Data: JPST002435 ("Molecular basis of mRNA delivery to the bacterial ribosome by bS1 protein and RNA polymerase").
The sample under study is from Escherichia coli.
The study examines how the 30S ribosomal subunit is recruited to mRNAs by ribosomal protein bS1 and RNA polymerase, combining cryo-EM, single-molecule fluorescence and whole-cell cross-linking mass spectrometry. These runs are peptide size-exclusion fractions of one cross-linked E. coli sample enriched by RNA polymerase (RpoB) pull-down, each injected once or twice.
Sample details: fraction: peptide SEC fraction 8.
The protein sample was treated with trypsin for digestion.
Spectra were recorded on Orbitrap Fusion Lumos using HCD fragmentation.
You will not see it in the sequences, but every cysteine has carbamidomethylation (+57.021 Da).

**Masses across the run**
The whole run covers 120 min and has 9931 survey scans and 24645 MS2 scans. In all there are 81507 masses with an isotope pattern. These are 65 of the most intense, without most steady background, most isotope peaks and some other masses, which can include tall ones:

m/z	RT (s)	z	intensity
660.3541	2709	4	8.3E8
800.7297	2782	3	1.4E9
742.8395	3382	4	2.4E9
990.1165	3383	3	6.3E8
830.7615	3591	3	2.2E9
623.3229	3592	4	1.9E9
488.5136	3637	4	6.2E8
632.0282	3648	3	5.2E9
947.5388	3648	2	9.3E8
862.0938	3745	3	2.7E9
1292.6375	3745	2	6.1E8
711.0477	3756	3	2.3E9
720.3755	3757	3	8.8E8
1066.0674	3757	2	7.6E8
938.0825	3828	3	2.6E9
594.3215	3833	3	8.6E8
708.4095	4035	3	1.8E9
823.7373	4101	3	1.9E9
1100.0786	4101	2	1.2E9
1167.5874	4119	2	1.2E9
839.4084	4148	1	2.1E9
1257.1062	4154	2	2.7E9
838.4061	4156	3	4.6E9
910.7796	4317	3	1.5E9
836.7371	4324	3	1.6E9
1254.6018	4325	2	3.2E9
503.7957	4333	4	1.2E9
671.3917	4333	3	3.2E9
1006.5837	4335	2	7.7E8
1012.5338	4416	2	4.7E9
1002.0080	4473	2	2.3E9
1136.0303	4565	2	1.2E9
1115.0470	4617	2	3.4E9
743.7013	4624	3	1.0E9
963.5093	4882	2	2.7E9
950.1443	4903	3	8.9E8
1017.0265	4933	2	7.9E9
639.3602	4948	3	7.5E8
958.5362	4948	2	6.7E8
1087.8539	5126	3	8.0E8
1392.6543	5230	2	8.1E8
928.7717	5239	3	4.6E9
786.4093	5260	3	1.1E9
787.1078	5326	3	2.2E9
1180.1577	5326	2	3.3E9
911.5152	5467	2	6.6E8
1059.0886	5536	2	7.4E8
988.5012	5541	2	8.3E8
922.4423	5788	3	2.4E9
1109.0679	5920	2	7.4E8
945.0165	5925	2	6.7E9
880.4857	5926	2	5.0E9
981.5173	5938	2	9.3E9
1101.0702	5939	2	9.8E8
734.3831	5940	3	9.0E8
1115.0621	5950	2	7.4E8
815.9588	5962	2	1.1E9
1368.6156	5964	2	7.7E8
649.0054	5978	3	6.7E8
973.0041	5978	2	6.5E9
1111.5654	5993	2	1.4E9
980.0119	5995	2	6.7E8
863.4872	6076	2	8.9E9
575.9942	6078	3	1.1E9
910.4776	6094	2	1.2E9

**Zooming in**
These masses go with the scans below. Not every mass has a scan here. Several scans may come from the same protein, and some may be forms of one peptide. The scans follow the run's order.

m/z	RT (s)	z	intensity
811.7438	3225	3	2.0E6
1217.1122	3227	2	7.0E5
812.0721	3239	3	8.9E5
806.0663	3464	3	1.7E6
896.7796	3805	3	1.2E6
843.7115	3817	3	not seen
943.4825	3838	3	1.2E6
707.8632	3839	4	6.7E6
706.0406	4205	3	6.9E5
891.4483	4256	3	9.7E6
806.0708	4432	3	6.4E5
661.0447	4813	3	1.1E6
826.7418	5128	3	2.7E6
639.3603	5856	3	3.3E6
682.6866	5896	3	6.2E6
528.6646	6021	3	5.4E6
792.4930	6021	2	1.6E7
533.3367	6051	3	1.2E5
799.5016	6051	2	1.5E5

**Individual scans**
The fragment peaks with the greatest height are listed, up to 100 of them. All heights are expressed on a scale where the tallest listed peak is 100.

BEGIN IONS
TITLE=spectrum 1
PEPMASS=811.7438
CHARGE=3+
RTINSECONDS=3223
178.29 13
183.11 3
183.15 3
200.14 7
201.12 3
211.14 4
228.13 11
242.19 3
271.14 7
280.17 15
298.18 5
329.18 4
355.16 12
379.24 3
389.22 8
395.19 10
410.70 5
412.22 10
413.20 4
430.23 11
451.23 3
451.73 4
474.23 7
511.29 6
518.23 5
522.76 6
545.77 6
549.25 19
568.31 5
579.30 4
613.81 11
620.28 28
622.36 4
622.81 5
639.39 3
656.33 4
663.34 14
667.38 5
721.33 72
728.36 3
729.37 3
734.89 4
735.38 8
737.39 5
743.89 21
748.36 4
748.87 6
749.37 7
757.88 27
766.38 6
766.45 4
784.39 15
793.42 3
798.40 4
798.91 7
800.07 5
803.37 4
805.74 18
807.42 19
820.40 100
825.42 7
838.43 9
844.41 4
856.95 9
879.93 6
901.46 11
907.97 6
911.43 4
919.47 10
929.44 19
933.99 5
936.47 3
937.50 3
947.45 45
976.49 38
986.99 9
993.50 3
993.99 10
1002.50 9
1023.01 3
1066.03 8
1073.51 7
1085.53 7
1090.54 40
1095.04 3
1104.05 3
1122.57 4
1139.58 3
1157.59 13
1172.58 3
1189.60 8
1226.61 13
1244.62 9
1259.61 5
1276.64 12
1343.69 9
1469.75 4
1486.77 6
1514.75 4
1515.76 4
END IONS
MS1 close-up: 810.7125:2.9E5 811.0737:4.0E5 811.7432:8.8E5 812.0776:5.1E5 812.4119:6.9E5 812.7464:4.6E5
Candidate: QVTTPEQYPLSVNGVVTACNQK (confidence 0.99)
Fragment assignments:
389.22,y(3)
549.25,y(4)
620.28,y(5)
721.33,y(6)
820.40,y(7)
410.70,y(7)++
919.47,y(8)
976.49,y(9)
1090.54,y(10)
545.77,y(10)++
1189.60,y(11)
1276.64,y(12)
1486.77,y(14)
743.89,y(14)++
825.42,y(15)++
1002.50,y(18)++
228.13,b(2)
329.18,b(3)
430.23,b(4)
656.33,b(6)
784.39,b(7)
947.45,b(8)
1157.59,b(10)
1244.62,b(11)
1343.69,b(12)
1514.75,b(14)
803.37,y(7)-NH3
901.46,y(8)-H2O
451.23,y(8)-H2O++
1073.51,y(10)-NH3
1172.58,y(11)-NH3
1259.61,y(12)-NH3
1469.75,y(14)-NH3
734.89,y(14)-H2O++
735.38,y(14)-NH3++
993.50,y(18)-H2O++
993.99,y(18)-NH3++
1095.04,y(20)-NH3++
412.22,b(4)-H2O
413.20,b(4)-NH3
766.38,b(7)-H2O
929.44,b(8)-H2O
1139.58,b(10)-H2O
1226.61,b(11)-H2O
200.14,a(2)
805.74,p-H2O+++
183.11,internal-VT-H2O
183.15,internal-PL-CO
201.12,internal-VT
211.14,internal-PL
271.14,internal-VNG
280.17,internal-PLS-H2O
298.18,internal-PLS
355.16,internal-PEQ
511.29,internal-PLSVN
518.23,internal-PEQY
568.31,internal-PLSVNG
728.36,internal-PEQYPL
451.73,y(8)-H2O++ M+1
1515.76,b(14) M+1

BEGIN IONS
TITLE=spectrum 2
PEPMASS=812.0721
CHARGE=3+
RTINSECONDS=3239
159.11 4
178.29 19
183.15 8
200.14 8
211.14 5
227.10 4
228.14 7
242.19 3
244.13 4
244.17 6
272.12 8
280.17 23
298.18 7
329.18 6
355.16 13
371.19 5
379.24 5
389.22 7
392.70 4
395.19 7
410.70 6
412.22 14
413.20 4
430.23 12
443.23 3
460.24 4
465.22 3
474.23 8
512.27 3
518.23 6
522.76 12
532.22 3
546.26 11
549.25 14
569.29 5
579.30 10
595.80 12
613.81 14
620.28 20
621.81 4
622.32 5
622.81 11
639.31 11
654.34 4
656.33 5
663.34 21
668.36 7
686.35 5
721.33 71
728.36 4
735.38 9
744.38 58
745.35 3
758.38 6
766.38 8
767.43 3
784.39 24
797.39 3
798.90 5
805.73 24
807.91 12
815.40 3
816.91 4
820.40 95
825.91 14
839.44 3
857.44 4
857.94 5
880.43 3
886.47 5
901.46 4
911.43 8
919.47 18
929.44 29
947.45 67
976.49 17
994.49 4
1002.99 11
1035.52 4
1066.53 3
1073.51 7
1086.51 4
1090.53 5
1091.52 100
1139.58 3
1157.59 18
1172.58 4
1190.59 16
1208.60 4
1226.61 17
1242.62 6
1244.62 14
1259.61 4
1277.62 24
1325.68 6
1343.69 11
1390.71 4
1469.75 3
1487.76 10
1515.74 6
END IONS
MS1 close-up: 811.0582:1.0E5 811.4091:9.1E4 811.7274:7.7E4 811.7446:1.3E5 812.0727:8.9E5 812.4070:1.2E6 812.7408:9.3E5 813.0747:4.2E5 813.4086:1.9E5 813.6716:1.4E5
Compared with scan 1, the neutral mass is about 0.98 Da heavier. Shared peaks include scan 1's y(3), y(4), y(5), y(6), y(7), y(7)++, y(8) and y(9). Shifted by that mass, divided by the ion's charge: that scan's b(14) to 1515.74, y(10) to 1091.52, y(10)++ to 546.26, y(11) to 1190.59, y(12) to 1277.62.
Candidate: QVTTPEQYPLSVN[+0.9840]GVVTACNQK (confidence 0.99)
Fragment assignments:
389.22,y(3)
549.25,y(4)
620.28,y(5)
721.33,y(6)
820.40,y(7)
410.70,y(7)++
919.47,y(8)
460.24,y(8)++
976.49,y(9)
1091.52,y(10)
546.26,y(10)++
1190.59,y(11)
595.80,y(11)++
1277.62,y(12)
639.31,y(12)++
1390.71,y(13)
1487.76,y(14)
744.38,y(14)++
825.91,y(15)++
1002.99,y(18)++
228.14,b(2)
329.18,b(3)
430.23,b(4)
656.33,b(6)
784.39,b(7)
947.45,b(8)
1157.59,b(10)
1244.62,b(11)
1343.69,b(12)
1515.74,b(14)
532.22,y(4)-NH3
901.46,y(8)-H2O
1073.51,y(10)-H2O
1172.58,y(11)-H2O
1259.61,y(12)-H2O
1469.75,y(14)-H2O
735.38,y(14)-H2O++
816.91,y(15)-H2O++
994.49,y(18)-NH3++
412.22,b(4)-H2O
413.20,b(4)-NH3
766.38,b(7)-H2O
929.44,b(8)-H2O
1139.58,b(10)-H2O
1226.61,b(11)-H2O
1325.68,b(12)-H2O
200.14,a(2)
183.15,internal-PL-CO
211.14,internal-PL
227.10,internal-PE
272.12,internal-VN[+0.9840]G
280.17,internal-PLS-H2O
298.18,internal-PLS
355.16,internal-PEQ
371.19,internal-VN[+0.9840]GV
512.27,internal-PLSVN[+0.9840]
518.23,internal-PEQY
569.29,internal-PLSVN[+0.9840]G
728.36,internal-PEQYPL

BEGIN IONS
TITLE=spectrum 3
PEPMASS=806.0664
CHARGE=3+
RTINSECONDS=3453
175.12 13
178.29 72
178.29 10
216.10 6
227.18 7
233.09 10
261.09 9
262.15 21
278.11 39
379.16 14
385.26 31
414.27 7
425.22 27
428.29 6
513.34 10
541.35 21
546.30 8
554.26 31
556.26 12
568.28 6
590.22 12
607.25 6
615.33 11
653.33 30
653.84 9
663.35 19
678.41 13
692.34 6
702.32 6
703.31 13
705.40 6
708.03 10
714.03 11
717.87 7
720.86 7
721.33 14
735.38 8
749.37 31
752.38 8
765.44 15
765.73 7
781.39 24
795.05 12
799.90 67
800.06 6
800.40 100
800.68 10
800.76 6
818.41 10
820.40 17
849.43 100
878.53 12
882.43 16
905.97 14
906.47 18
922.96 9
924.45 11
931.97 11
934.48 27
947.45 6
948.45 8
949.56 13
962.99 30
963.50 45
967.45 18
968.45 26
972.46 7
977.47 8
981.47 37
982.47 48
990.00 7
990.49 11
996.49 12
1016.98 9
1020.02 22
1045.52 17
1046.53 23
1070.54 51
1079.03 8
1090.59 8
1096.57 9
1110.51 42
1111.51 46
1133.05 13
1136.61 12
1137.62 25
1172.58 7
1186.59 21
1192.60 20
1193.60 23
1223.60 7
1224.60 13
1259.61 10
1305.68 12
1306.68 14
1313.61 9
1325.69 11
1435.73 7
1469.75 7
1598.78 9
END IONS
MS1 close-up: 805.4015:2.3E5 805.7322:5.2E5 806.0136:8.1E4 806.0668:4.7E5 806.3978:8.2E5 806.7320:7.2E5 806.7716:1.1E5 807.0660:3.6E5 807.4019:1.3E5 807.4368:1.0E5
Candidate: unassigned

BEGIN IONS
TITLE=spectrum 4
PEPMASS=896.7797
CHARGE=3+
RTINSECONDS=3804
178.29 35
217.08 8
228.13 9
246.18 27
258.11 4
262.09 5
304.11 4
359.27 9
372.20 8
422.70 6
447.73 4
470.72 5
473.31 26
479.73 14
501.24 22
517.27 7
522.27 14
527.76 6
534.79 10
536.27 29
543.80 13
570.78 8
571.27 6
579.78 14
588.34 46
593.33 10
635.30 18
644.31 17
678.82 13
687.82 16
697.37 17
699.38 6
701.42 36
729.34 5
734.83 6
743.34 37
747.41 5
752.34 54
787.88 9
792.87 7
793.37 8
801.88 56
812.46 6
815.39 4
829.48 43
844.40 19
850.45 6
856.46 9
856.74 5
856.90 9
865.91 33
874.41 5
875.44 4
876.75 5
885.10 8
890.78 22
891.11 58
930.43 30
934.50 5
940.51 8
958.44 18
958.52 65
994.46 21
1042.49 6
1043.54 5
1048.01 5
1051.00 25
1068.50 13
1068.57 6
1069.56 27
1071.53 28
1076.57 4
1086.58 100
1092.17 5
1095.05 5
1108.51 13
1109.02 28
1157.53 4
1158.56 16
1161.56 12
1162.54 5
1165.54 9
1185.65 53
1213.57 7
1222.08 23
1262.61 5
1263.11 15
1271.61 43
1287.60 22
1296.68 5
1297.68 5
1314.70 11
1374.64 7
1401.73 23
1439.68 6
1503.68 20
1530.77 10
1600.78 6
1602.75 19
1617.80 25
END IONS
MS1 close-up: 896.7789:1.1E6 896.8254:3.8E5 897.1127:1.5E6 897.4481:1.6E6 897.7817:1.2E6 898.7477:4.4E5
Candidate: TNREPVM[+15.9949]NLSESEVQEQLDNLVK (confidence 0.99)
Fragment assignments:
246.18,y(2)
359.27,y(3)
473.31,y(4)
588.34,y(5)
701.42,y(6)
829.48,y(7)
958.52,y(8)
1086.58,y(9)
543.80,y(9)++
1185.65,y(10)
593.33,y(10)++
1314.70,y(11)
1401.73,y(12)
1530.77,y(13)
1617.80,y(14)
372.20,b(3)
501.24,b(4)
697.37,b(6)
844.40,b(7)
422.70,b(7)++
958.44,b(8)
479.73,b(8)++
1071.53,b(9)
536.27,b(9)++
1158.56,b(10)
579.78,b(10)++
1287.60,b(11)
644.31,b(11)++
1374.64,b(12)
687.82,b(12)++
1503.68,b(13)
752.34,b(13)++
1602.75,b(14)
801.88,b(14)++
865.91,b(15)++
930.43,b(16)++
994.46,b(17)++
1051.00,b(18)++
1108.51,b(19)++
1165.54,b(20)++
1222.08,b(21)++
1271.61,b(22)++
812.46,y(7)-NH3
940.51,y(8)-H2O
1068.57,y(9)-H2O
1069.56,y(9)-NH3
534.79,y(9)-H2O++
1296.68,y(11)-H2O
1297.68,y(11)-NH3
1600.78,y(14)-NH3
470.72,b(8)-H2O++
527.76,b(9)-NH3++
570.78,b(10)-H2O++
571.27,b(10)-NH3++
635.30,b(11)-H2O++
678.82,b(12)-H2O++
1439.68,b(13)-CH4SO
743.34,b(13)-H2O++
792.87,b(14)-H2O++
793.37,b(14)-NH3++
856.90,b(15)-H2O++
1042.49,b(18)-NH3++
1213.57,b(21)-NH3++
1262.61,b(22)-H2O++
1263.11,b(22)-NH3++
1043.54,a(9)
875.44,p-CH4SO+++
890.78,p-H2O+++
891.11,p-NH3+++
217.08,internal-SE
228.13,internal-NL
258.11,internal-QE
262.09,internal-M[+15.9949]N
304.11,internal-SES
1109.02,b(19)++ M+1

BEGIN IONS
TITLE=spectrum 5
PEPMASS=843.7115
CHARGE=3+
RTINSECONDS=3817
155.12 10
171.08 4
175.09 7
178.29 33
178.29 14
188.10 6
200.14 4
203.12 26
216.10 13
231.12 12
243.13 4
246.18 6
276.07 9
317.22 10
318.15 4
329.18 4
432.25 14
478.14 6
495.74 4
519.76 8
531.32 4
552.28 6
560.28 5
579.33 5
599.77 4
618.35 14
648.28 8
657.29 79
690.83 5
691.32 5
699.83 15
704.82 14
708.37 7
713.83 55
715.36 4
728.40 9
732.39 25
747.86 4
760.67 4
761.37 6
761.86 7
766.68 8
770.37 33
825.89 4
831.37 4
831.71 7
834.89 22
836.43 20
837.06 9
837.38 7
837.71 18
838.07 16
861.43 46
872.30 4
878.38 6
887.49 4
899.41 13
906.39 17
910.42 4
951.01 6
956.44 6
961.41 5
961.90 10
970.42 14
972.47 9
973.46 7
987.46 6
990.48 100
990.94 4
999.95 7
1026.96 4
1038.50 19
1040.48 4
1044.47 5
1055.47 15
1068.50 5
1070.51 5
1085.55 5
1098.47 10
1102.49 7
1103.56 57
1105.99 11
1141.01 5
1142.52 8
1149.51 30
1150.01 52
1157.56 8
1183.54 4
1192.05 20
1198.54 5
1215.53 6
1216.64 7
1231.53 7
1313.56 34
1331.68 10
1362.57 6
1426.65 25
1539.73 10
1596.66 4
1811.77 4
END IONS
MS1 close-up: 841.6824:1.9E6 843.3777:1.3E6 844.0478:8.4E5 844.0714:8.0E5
Candidate: VMSTGLQGGTSFMEDYTYHFEK selected as M+1 (confidence 0.99)
Fragment assignments:
560.28,y(4)
987.46,y(7)
1102.49,y(8)
1231.53,y(9)
1362.57,y(10)
1596.66,y(12)
1811.77,y(15)
906.39,y(15)++
970.42,y(16)++
1026.96,y(17)++
1055.47,y(18)++
1105.99,y(19)++
1149.51,y(20)++
766.68,y(20)+++
231.12,b(2)
318.15,b(3)
1426.65,b(14)
961.41,y(16)-H2O++
961.90,y(16)-NH3++
1141.01,y(20)-NH3++
203.12,a(2)
837.38,p-H2O+++
837.71,p-NH3+++
1150.01,y(20)++ M+1

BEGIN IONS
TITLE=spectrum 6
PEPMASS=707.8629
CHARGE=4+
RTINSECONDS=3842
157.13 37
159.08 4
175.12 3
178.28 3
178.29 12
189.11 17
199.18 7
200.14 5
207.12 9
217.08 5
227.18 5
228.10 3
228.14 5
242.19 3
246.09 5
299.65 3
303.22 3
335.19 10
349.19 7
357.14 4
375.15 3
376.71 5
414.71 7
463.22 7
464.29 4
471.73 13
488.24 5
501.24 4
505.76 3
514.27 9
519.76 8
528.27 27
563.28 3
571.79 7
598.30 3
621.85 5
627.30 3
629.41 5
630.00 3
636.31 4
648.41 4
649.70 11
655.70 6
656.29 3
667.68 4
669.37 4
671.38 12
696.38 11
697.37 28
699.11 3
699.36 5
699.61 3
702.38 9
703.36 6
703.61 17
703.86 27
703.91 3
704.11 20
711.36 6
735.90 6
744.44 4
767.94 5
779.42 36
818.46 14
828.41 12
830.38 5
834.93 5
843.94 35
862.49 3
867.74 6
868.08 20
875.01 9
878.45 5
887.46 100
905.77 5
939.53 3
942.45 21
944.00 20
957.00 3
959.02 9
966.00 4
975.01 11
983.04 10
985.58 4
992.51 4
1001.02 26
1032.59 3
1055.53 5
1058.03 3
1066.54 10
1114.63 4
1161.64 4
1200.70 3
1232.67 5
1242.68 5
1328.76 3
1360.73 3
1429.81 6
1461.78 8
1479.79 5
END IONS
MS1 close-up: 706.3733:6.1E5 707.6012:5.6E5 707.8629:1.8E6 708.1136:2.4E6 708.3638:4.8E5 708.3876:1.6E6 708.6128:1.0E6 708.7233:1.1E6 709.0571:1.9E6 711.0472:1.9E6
Candidate: TNREPVMNLSESEVQEQLDNLVKR (confidence 0.99)
Fragment assignments:
175.12,y(1)
303.22,y(2)
629.41,y(5)
744.44,y(6)
985.58,y(8)
1114.63,y(9)
1242.68,y(10)
621.85,y(10)++
671.38,y(11)++
735.90,y(12)++
779.42,y(13)++
843.94,y(14)++
887.46,y(15)++
944.00,y(16)++
1001.02,y(17)++
667.68,y(17)+++
1066.54,y(18)++
711.36,y(18)+++
501.24,b(4)
598.30,b(5)
299.65,b(5)++
697.37,b(6)
349.19,b(6)++
828.41,b(7)
414.71,b(7)++
942.45,b(8)
471.73,b(8)++
1055.53,b(9)
528.27,b(9)++
571.79,b(10)++
636.31,b(11)++
834.93,y(14)-H2O++
878.45,y(15)-H2O++
992.51,y(17)-NH3++
1058.03,y(18)-NH3++
463.22,b(8)-NH3++
519.76,b(9)-NH3++
563.28,b(10)-NH3++
627.30,b(11)-H2O++
669.37,a(6)
703.36,p-H2O++++
703.61,p-NH3++++
200.14,internal-NL-CO
217.08,internal-SE
228.14,internal-NL
246.09,internal-MN
703.86,p-NH3++++ M+1
704.11,p-NH3++++ M+2

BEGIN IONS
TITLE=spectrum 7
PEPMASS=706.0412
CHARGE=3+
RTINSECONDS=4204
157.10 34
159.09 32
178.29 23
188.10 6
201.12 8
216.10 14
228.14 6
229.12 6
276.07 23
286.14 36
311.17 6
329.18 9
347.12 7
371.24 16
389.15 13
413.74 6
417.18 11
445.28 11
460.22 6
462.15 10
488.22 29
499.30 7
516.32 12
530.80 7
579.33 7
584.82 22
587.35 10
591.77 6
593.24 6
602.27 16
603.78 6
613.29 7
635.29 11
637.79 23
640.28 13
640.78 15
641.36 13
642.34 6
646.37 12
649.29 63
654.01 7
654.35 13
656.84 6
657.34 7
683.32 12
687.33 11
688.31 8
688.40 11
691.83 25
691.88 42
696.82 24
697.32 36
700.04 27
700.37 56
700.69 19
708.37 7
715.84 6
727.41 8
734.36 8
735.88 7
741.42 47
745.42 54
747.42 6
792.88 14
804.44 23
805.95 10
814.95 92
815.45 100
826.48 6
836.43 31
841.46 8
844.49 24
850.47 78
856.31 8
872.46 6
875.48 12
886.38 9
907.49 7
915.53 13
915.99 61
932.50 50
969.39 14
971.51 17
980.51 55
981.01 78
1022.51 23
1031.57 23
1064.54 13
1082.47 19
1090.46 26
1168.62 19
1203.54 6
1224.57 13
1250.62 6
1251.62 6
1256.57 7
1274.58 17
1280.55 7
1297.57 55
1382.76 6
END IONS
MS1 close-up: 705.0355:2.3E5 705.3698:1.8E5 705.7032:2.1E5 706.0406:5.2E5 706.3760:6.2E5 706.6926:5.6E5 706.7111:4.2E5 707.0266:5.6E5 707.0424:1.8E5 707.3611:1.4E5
Candidate: GVEMAFVTLHVGAGTFQPVR (confidence 0.99)
Fragment assignments:
371.24,y(3)
499.30,y(4)
646.37,y(5)
747.42,y(6)
804.44,y(7)
875.48,y(8)
932.50,y(9)
1031.57,y(10)
1168.62,y(11)
584.82,y(11)++
641.36,y(12)++
1382.76,y(13)
691.88,y(13)++
741.42,y(14)++
814.95,y(15)++
850.47,y(16)++
915.99,y(17)++
980.51,y(18)++
654.01,y(18)+++
157.10,b(2)
286.14,b(3)
417.18,b(4)
488.22,b(5)
635.29,b(6)
734.36,b(7)
656.84,b(13)++
735.88,b(15)++
971.51,b(19)++
805.95,y(15)-H2O++
841.46,y(16)-H2O++
460.22,a(5)
700.04,p-H2O+++
700.37,p-NH3+++
201.12,internal-VT
228.14,internal-VGA
229.12,internal-VE
654.35,y(18)+++ M+1
657.34,b(13)++ M+1
815.45,y(15)++ M+1
981.01,y(18)++ M+1

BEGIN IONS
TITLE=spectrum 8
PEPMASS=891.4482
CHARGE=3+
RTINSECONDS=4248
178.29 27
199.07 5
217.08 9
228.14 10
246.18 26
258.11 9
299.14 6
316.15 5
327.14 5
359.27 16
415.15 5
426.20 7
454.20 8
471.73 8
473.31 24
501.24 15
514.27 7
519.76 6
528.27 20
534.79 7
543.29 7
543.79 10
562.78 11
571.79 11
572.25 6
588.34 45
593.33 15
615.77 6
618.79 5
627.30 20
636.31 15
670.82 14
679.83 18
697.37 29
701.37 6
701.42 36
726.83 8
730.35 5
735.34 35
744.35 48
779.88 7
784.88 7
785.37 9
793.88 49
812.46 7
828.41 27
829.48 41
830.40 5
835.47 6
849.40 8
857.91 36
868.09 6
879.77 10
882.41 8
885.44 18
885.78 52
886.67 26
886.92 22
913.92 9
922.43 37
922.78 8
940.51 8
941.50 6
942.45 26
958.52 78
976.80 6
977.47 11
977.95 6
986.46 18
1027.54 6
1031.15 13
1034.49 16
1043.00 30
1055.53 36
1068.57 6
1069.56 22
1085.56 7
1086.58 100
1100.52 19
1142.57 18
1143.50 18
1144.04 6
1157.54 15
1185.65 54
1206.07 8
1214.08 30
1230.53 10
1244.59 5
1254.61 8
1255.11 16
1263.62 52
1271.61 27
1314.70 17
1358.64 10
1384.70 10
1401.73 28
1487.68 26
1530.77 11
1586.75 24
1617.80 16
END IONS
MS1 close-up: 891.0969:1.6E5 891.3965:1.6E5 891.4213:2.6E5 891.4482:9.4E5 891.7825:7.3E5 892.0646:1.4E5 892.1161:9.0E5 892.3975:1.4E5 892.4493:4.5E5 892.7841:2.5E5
Compared with scan 4, this peptide measures about 15.99 Da lighter. The peaks in common include scan 4's y(9), y(9)++, y(10), y(10)++, y(11), y(12), y(13) and y(14). Shifted by that mass, divided by the ion's charge: that scan's b(7) to 828.41, b(8) to 942.45, b(8)++ to 471.73, b(9) to 1055.53, b(9)++ to 528.27.
Candidate: TNREPVMNLSESEVQEQLDNLVK (confidence 0.99)
Fragment assignments:
246.18,y(2)
359.27,y(3)
473.31,y(4)
588.34,y(5)
701.42,y(6)
829.48,y(7)
958.52,y(8)
1086.58,y(9)
543.79,y(9)++
1185.65,y(10)
593.33,y(10)++
1314.70,y(11)
1401.73,y(12)
701.37,y(12)++
1530.77,y(13)
1617.80,y(14)
501.24,b(4)
697.37,b(6)
828.41,b(7)
942.45,b(8)
471.73,b(8)++
1055.53,b(9)
528.27,b(9)++
1142.57,b(10)
571.79,b(10)++
1271.61,b(11)
636.31,b(11)++
1358.64,b(12)
679.83,b(12)++
1487.68,b(13)
744.35,b(13)++
1586.75,b(14)
793.88,b(14)++
857.91,b(15)++
922.43,b(16)++
986.46,b(17)++
1043.00,b(18)++
1100.52,b(19)++
1157.54,b(20)++
1214.08,b(21)++
1263.62,b(22)++
812.46,y(7)-NH3
940.51,y(8)-H2O
941.50,y(8)-NH3
1068.57,y(9)-H2O
1069.56,y(9)-NH3
534.79,y(9)-H2O++
1384.70,y(12)-NH3
199.07,b(2)-NH3
519.76,b(9)-NH3++
562.78,b(10)-H2O++
627.30,b(11)-H2O++
670.82,b(12)-H2O++
735.34,b(13)-H2O++
784.88,b(14)-H2O++
785.37,b(14)-NH3++
849.40,b(15)-NH3++
913.92,b(16)-NH3++
977.47,b(17)-H2O++
977.95,b(17)-NH3++
1034.49,b(18)-NH3++
1254.61,b(22)-H2O++
1255.11,b(22)-NH3++
1027.54,a(9)
885.44,p-H2O+++
885.78,p-NH3+++
217.08,internal-SE
228.14,internal-NL
258.11,internal-QE
316.15,internal-SEV

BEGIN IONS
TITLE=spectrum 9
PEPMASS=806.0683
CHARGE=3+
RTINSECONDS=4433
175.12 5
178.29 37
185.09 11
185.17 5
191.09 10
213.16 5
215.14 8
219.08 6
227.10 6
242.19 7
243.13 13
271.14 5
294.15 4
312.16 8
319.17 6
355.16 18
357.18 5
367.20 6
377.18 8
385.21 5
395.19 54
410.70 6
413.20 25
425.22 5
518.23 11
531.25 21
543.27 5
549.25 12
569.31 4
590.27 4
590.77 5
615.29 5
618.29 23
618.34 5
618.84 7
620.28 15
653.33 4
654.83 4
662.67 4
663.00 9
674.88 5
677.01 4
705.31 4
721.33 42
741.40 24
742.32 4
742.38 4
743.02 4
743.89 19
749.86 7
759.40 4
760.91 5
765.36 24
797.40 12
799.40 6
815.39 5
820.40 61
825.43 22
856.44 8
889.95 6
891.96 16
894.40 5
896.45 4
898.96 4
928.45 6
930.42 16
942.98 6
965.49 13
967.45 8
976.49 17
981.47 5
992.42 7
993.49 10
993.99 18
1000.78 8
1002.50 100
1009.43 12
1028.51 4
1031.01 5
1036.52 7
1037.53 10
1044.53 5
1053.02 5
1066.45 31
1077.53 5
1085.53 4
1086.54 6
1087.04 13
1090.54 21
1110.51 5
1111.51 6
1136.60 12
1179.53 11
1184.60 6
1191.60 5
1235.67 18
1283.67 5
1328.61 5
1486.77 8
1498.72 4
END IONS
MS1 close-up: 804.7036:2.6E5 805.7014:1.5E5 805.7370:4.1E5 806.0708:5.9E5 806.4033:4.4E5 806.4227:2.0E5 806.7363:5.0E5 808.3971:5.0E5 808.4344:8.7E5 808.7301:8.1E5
Relative to scan 1, this peptide measures about 17.03 Da lighter. Shared peaks include scan 1's y(7), y(7)++, y(9), y(10), y(14), y(14)++, y(15)++ and y(18)++. Shifted by that mass: that scan's b(3) to 312.16, b(4) to 413.20, b(8) to 930.42.
Candidate: [-17.0265]-QVTTPEQYPLSVNGVVTACNQK (confidence 0.90)
Fragment assignments:
549.25,y(4)
620.28,y(5)
721.33,y(6)
820.40,y(7)
410.70,y(7)++
976.49,y(9)
1090.54,y(10)
1486.77,y(14)
743.89,y(14)++
825.43,y(15)++
1002.50,y(18)++
1053.02,y(19)++
312.16,b(3)
413.20,b(4)
930.42,b(8)
993.49,y(18)-H2O++
993.99,y(18)-NH3++
294.15,b(3)-H2O
395.19,b(4)-H2O
385.21,a(4)
227.10,internal-PE
271.14,internal-VNG
355.16,internal-PEQ
518.23,internal-PEQY

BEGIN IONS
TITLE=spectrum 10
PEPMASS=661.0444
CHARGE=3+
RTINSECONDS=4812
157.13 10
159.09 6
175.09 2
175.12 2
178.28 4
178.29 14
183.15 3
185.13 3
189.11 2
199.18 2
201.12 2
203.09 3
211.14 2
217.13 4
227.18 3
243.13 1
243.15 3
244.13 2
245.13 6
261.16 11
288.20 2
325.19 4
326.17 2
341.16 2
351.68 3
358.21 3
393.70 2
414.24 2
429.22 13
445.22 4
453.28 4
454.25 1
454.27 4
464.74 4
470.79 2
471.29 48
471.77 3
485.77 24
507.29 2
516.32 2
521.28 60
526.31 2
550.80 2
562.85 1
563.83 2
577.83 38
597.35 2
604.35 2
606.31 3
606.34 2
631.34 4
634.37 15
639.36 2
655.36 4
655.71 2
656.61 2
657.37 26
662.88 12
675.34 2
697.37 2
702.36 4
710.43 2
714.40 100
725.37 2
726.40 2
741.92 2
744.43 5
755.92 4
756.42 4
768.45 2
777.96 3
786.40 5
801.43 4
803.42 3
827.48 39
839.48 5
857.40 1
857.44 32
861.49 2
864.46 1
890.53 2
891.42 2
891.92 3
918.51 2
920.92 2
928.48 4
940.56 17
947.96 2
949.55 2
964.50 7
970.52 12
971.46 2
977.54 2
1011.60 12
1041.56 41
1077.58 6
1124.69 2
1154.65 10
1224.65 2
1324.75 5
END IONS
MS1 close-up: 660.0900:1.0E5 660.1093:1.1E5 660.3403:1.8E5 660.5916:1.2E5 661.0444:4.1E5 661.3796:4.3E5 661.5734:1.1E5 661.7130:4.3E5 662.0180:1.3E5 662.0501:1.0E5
Candidate: AMGGKPIMAIAILGWPINK (confidence 0.99)
Fragment assignments:
261.16,y(2)
471.29,y(4)
657.37,y(5)
714.40,y(6)
827.48,y(7)
414.24,y(7)++
940.56,y(8)
470.79,y(8)++
1011.60,y(9)
1124.69,y(10)
562.85,y(10)++
203.09,b(2)
445.22,b(5)
655.36,b(7)
786.40,b(8)
393.70,b(8)++
857.44,b(9)
429.22,b(9)++
970.52,b(10)
485.77,b(10)++
1041.56,b(11)
521.28,b(11)++
1154.65,b(12)
577.83,b(12)++
634.37,b(13)++
1324.75,b(14)
662.88,b(14)++
755.92,b(15)++
243.15,y(2)-H2O
244.13,y(2)-NH3
453.28,y(4)-H2O
454.27,y(4)-NH3
697.37,y(6)-NH3
175.09,a(2)
157.13,internal-AI-CO
183.15,internal-PI-CO
185.13,internal-AI
199.18,internal-IL-CO
211.14,internal-PI
227.18,internal-IL
325.19,internal-PIN
341.16,internal-GWP
454.25,internal-LGWP
526.31,internal-PIMAI
597.35,internal-PIMAIA
159.09,imm W
756.42,b(15)++ M+1

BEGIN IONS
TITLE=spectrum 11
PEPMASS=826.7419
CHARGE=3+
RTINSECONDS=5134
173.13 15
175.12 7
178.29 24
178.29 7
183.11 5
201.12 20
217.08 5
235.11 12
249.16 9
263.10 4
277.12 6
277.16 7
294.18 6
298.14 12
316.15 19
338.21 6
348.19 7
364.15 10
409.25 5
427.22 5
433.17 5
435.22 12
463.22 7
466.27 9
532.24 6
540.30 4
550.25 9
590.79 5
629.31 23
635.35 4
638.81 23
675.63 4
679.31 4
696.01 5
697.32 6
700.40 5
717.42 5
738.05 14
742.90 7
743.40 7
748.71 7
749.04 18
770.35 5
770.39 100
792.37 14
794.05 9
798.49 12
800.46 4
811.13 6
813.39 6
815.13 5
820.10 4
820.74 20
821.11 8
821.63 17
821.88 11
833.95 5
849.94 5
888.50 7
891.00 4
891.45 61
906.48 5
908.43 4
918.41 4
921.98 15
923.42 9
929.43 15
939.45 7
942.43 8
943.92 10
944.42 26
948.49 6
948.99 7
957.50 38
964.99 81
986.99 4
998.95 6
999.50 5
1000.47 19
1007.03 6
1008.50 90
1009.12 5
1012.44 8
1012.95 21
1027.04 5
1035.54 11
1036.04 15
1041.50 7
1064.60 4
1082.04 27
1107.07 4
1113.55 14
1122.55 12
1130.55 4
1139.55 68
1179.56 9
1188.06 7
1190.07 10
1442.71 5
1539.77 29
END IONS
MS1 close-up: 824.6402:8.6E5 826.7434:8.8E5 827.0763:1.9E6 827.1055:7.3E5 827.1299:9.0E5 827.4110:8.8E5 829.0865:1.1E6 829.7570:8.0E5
Candidate: VTDFSFELPESLIAHYPMPER (confidence 0.99)
Fragment assignments:
175.12,y(1)
629.31,y(5)
792.37,y(6)
929.43,y(7)
1000.47,y(8)
1113.55,y(9)
1442.71,y(12)
1539.77,y(13)
770.39,y(13)++
891.45,y(15)++
964.99,y(16)++
1008.50,y(17)++
1082.04,y(18)++
1139.55,y(19)++
1190.07,y(20)++
201.12,b(2)
316.15,b(3)
463.22,b(4)
550.25,b(5)
697.32,b(6)
939.45,b(8)
999.50,y(17)-H2O++
1130.55,y(19)-H2O++
183.11,b(2)-H2O
298.14,b(3)-H2O
532.24,b(5)-H2O
679.31,b(6)-H2O
173.13,a(2)
435.22,a(4)
820.74,p-H2O+++
217.08,internal-TD
235.11,internal-FS
263.10,internal-DF
277.12,internal-FE
364.15,internal-TDF
427.22,internal-LPES
540.30,internal-PESLI

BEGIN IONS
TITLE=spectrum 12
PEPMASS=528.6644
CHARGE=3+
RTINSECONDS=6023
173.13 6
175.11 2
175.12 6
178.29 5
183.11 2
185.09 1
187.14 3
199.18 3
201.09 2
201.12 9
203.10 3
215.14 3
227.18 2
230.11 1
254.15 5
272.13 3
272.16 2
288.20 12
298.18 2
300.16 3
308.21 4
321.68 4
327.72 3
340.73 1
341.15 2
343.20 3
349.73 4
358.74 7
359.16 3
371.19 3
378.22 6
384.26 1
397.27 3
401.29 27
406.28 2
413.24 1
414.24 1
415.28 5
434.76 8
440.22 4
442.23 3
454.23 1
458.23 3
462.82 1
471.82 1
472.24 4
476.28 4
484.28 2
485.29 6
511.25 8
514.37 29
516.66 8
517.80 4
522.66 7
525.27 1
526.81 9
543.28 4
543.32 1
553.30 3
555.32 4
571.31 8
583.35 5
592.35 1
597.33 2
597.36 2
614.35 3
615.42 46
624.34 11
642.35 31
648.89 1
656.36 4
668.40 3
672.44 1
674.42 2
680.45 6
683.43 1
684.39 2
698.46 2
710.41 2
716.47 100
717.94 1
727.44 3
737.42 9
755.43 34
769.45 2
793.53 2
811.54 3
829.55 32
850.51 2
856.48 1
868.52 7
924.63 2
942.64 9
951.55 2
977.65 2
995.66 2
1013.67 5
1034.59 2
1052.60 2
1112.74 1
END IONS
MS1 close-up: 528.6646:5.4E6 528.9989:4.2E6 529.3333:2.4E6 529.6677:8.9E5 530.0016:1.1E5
Candidate: LSAAEVALITTLLLR (confidence 0.99)
Fragment assignments:
175.12,y(1)
288.20,y(2)
401.29,y(3)
514.37,y(4)
615.42,y(5)
308.21,y(5)++
716.47,y(6)
358.74,y(6)++
829.55,y(7)
415.28,y(7)++
942.64,y(8)
471.82,y(8)++
1013.67,y(9)
1112.74,y(10)
201.12,b(2)
272.16,b(3)
343.20,b(4)
472.24,b(5)
571.31,b(6)
642.35,b(7)
755.43,b(8)
868.52,b(9)
384.26,y(3)-NH3
698.46,y(6)-H2O
349.73,y(6)-H2O++
811.54,y(7)-H2O
406.28,y(7)-H2O++
924.63,y(8)-H2O
462.82,y(8)-H2O++
995.66,y(9)-H2O
683.43,y(13)-H2O++
727.44,y(14)-NH3++
183.11,b(2)-H2O
254.15,b(3)-H2O
454.23,b(5)-H2O
553.30,b(6)-H2O
624.34,b(7)-H2O
737.42,b(8)-H2O
850.51,b(9)-H2O
951.55,b(10)-H2O
1052.60,b(11)-H2O
173.13,a(2)
543.32,a(6)
614.35,a(7)
522.66,p-H2O+++
175.11,internal-TT-CO
185.09,internal-TT-H2O
187.14,internal-IT-CO
199.18,internal-LI-CO
201.09,internal-AE
203.10,internal-TT
215.14,internal-IT
227.18,internal-LI
230.11,internal-SAA
272.13,internal-AAE
300.16,internal-AEV
359.16,internal-SAAE
371.19,internal-AAEV
413.24,internal-EVAL

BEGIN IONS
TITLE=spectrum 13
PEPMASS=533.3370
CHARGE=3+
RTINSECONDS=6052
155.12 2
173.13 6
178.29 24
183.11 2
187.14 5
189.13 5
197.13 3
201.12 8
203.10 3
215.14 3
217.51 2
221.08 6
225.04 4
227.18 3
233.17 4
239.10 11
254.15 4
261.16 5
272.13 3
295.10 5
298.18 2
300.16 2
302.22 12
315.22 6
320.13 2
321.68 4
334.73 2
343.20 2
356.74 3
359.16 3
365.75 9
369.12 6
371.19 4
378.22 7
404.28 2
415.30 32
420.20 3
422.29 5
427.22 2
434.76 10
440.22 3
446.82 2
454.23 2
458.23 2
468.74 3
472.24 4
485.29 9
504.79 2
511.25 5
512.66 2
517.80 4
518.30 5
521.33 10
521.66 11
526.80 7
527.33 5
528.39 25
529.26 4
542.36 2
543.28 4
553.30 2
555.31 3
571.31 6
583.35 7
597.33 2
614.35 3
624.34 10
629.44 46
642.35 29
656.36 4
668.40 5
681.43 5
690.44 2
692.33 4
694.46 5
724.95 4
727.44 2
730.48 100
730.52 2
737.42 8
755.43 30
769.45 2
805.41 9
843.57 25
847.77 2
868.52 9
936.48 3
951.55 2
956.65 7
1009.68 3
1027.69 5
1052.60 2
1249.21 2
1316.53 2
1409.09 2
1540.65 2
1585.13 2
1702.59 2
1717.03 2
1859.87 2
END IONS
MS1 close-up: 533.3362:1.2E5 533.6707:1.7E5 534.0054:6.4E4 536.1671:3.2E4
Relative to scan 12, this peptide measures about 14.02 Da heavier. The peaks in common include that scan's b(2), b(4), b(5), b(6), b(7), b(8) and b(9). Shifted by that mass: scan 12's y(1) to 189.13, y(2) to 302.22, y(3) to 415.30, y(4) to 528.39, y(5) to 629.44.
Candidate: LSAAEVALITTLLLR[+14.0157] (confidence 0.90)
Fragment assignments:
189.13,y(1)
302.22,y(2)
415.30,y(3)
528.39,y(4)
629.44,y(5)
315.22,y(5)++
730.48,y(6)
365.75,y(6)++
843.57,y(7)
422.29,y(7)++
956.65,y(8)
1027.69,y(9)
201.12,b(2)
343.20,b(4)
472.24,b(5)
571.31,b(6)
642.35,b(7)
755.43,b(8)
868.52,b(9)
356.74,y(6)-H2O++
1009.68,y(9)-H2O
690.44,y(13)-H2O++
183.11,b(2)-H2O
254.15,b(3)-H2O
454.23,b(5)-H2O
553.30,b(6)-H2O
624.34,b(7)-H2O
737.42,b(8)-H2O
951.55,b(10)-H2O
1052.60,b(11)-H2O
173.13,a(2)
614.35,a(7)
727.44,a(8)
527.33,p-H2O+++
187.14,internal-IT-CO
197.13,internal-IT-H2O
203.10,internal-TT
215.14,internal-IT
227.18,internal-LI
272.13,internal-AAE
300.16,internal-AEV
359.16,internal-SAAE
371.19,internal-AAEV

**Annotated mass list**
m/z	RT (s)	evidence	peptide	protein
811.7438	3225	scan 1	QVTTPEQYPLSVNGVVTACNQK	yceH
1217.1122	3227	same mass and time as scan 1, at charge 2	QVTTPEQYPLSVNGVVTACNQK	yceH
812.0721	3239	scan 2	QVTTPEQYPLSVN[+0.9840]GVVTACNQK	yceH
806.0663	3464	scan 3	unassigned	-
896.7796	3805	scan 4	TNREPVM[+15.9949]NLSESEVQEQLDNLVK	yceH
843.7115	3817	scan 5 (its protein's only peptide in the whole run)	VMSTGLQGGTSFMEDYTYHFEK selected as M+1	araA (rests on one peptide)
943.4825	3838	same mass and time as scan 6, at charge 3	TNREPVMNLSESEVQEQLDNLVKR	yceH
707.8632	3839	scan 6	TNREPVMNLSESEVQEQLDNLVKR	yceH
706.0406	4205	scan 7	GVEMAFVTLHVGAGTFQPVR	queA
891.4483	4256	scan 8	TNREPVMNLSESEVQEQLDNLVK	yceH
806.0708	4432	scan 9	[-17.0265]-QVTTPEQYPLSVNGVVTACNQK	yceH
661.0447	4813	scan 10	AMGGKPIMAIAILGWPINK	selD
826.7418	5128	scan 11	VTDFSFELPESLIAHYPMPER	queA
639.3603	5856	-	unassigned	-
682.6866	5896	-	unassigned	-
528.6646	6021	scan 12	LSAAEVALITTLLLR	yceH
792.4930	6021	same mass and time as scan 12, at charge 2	LSAAEVALITTLLLR	yceH
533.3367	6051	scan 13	LSAAEVALITTLLLR[+14.0157]	yceH
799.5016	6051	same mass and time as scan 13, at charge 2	LSAAEVALITTLLLR[+14.0157]	yceH

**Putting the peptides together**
- Scans 1, 2, 4, 6, 8, 9, 12 and 13: 4 peptides of UPF0502 protein YceH (yceH, P29217). These scans cover residues 20-65 and 95-109 of its 215 residues.
- Scans 7 and 11: 2 peptides of S-adenosylmethionine:tRNA ribosyltransferase-isomerase (queA, P0A7G0). These scans cover residues 3-23 and 197-216 of its 356 residues.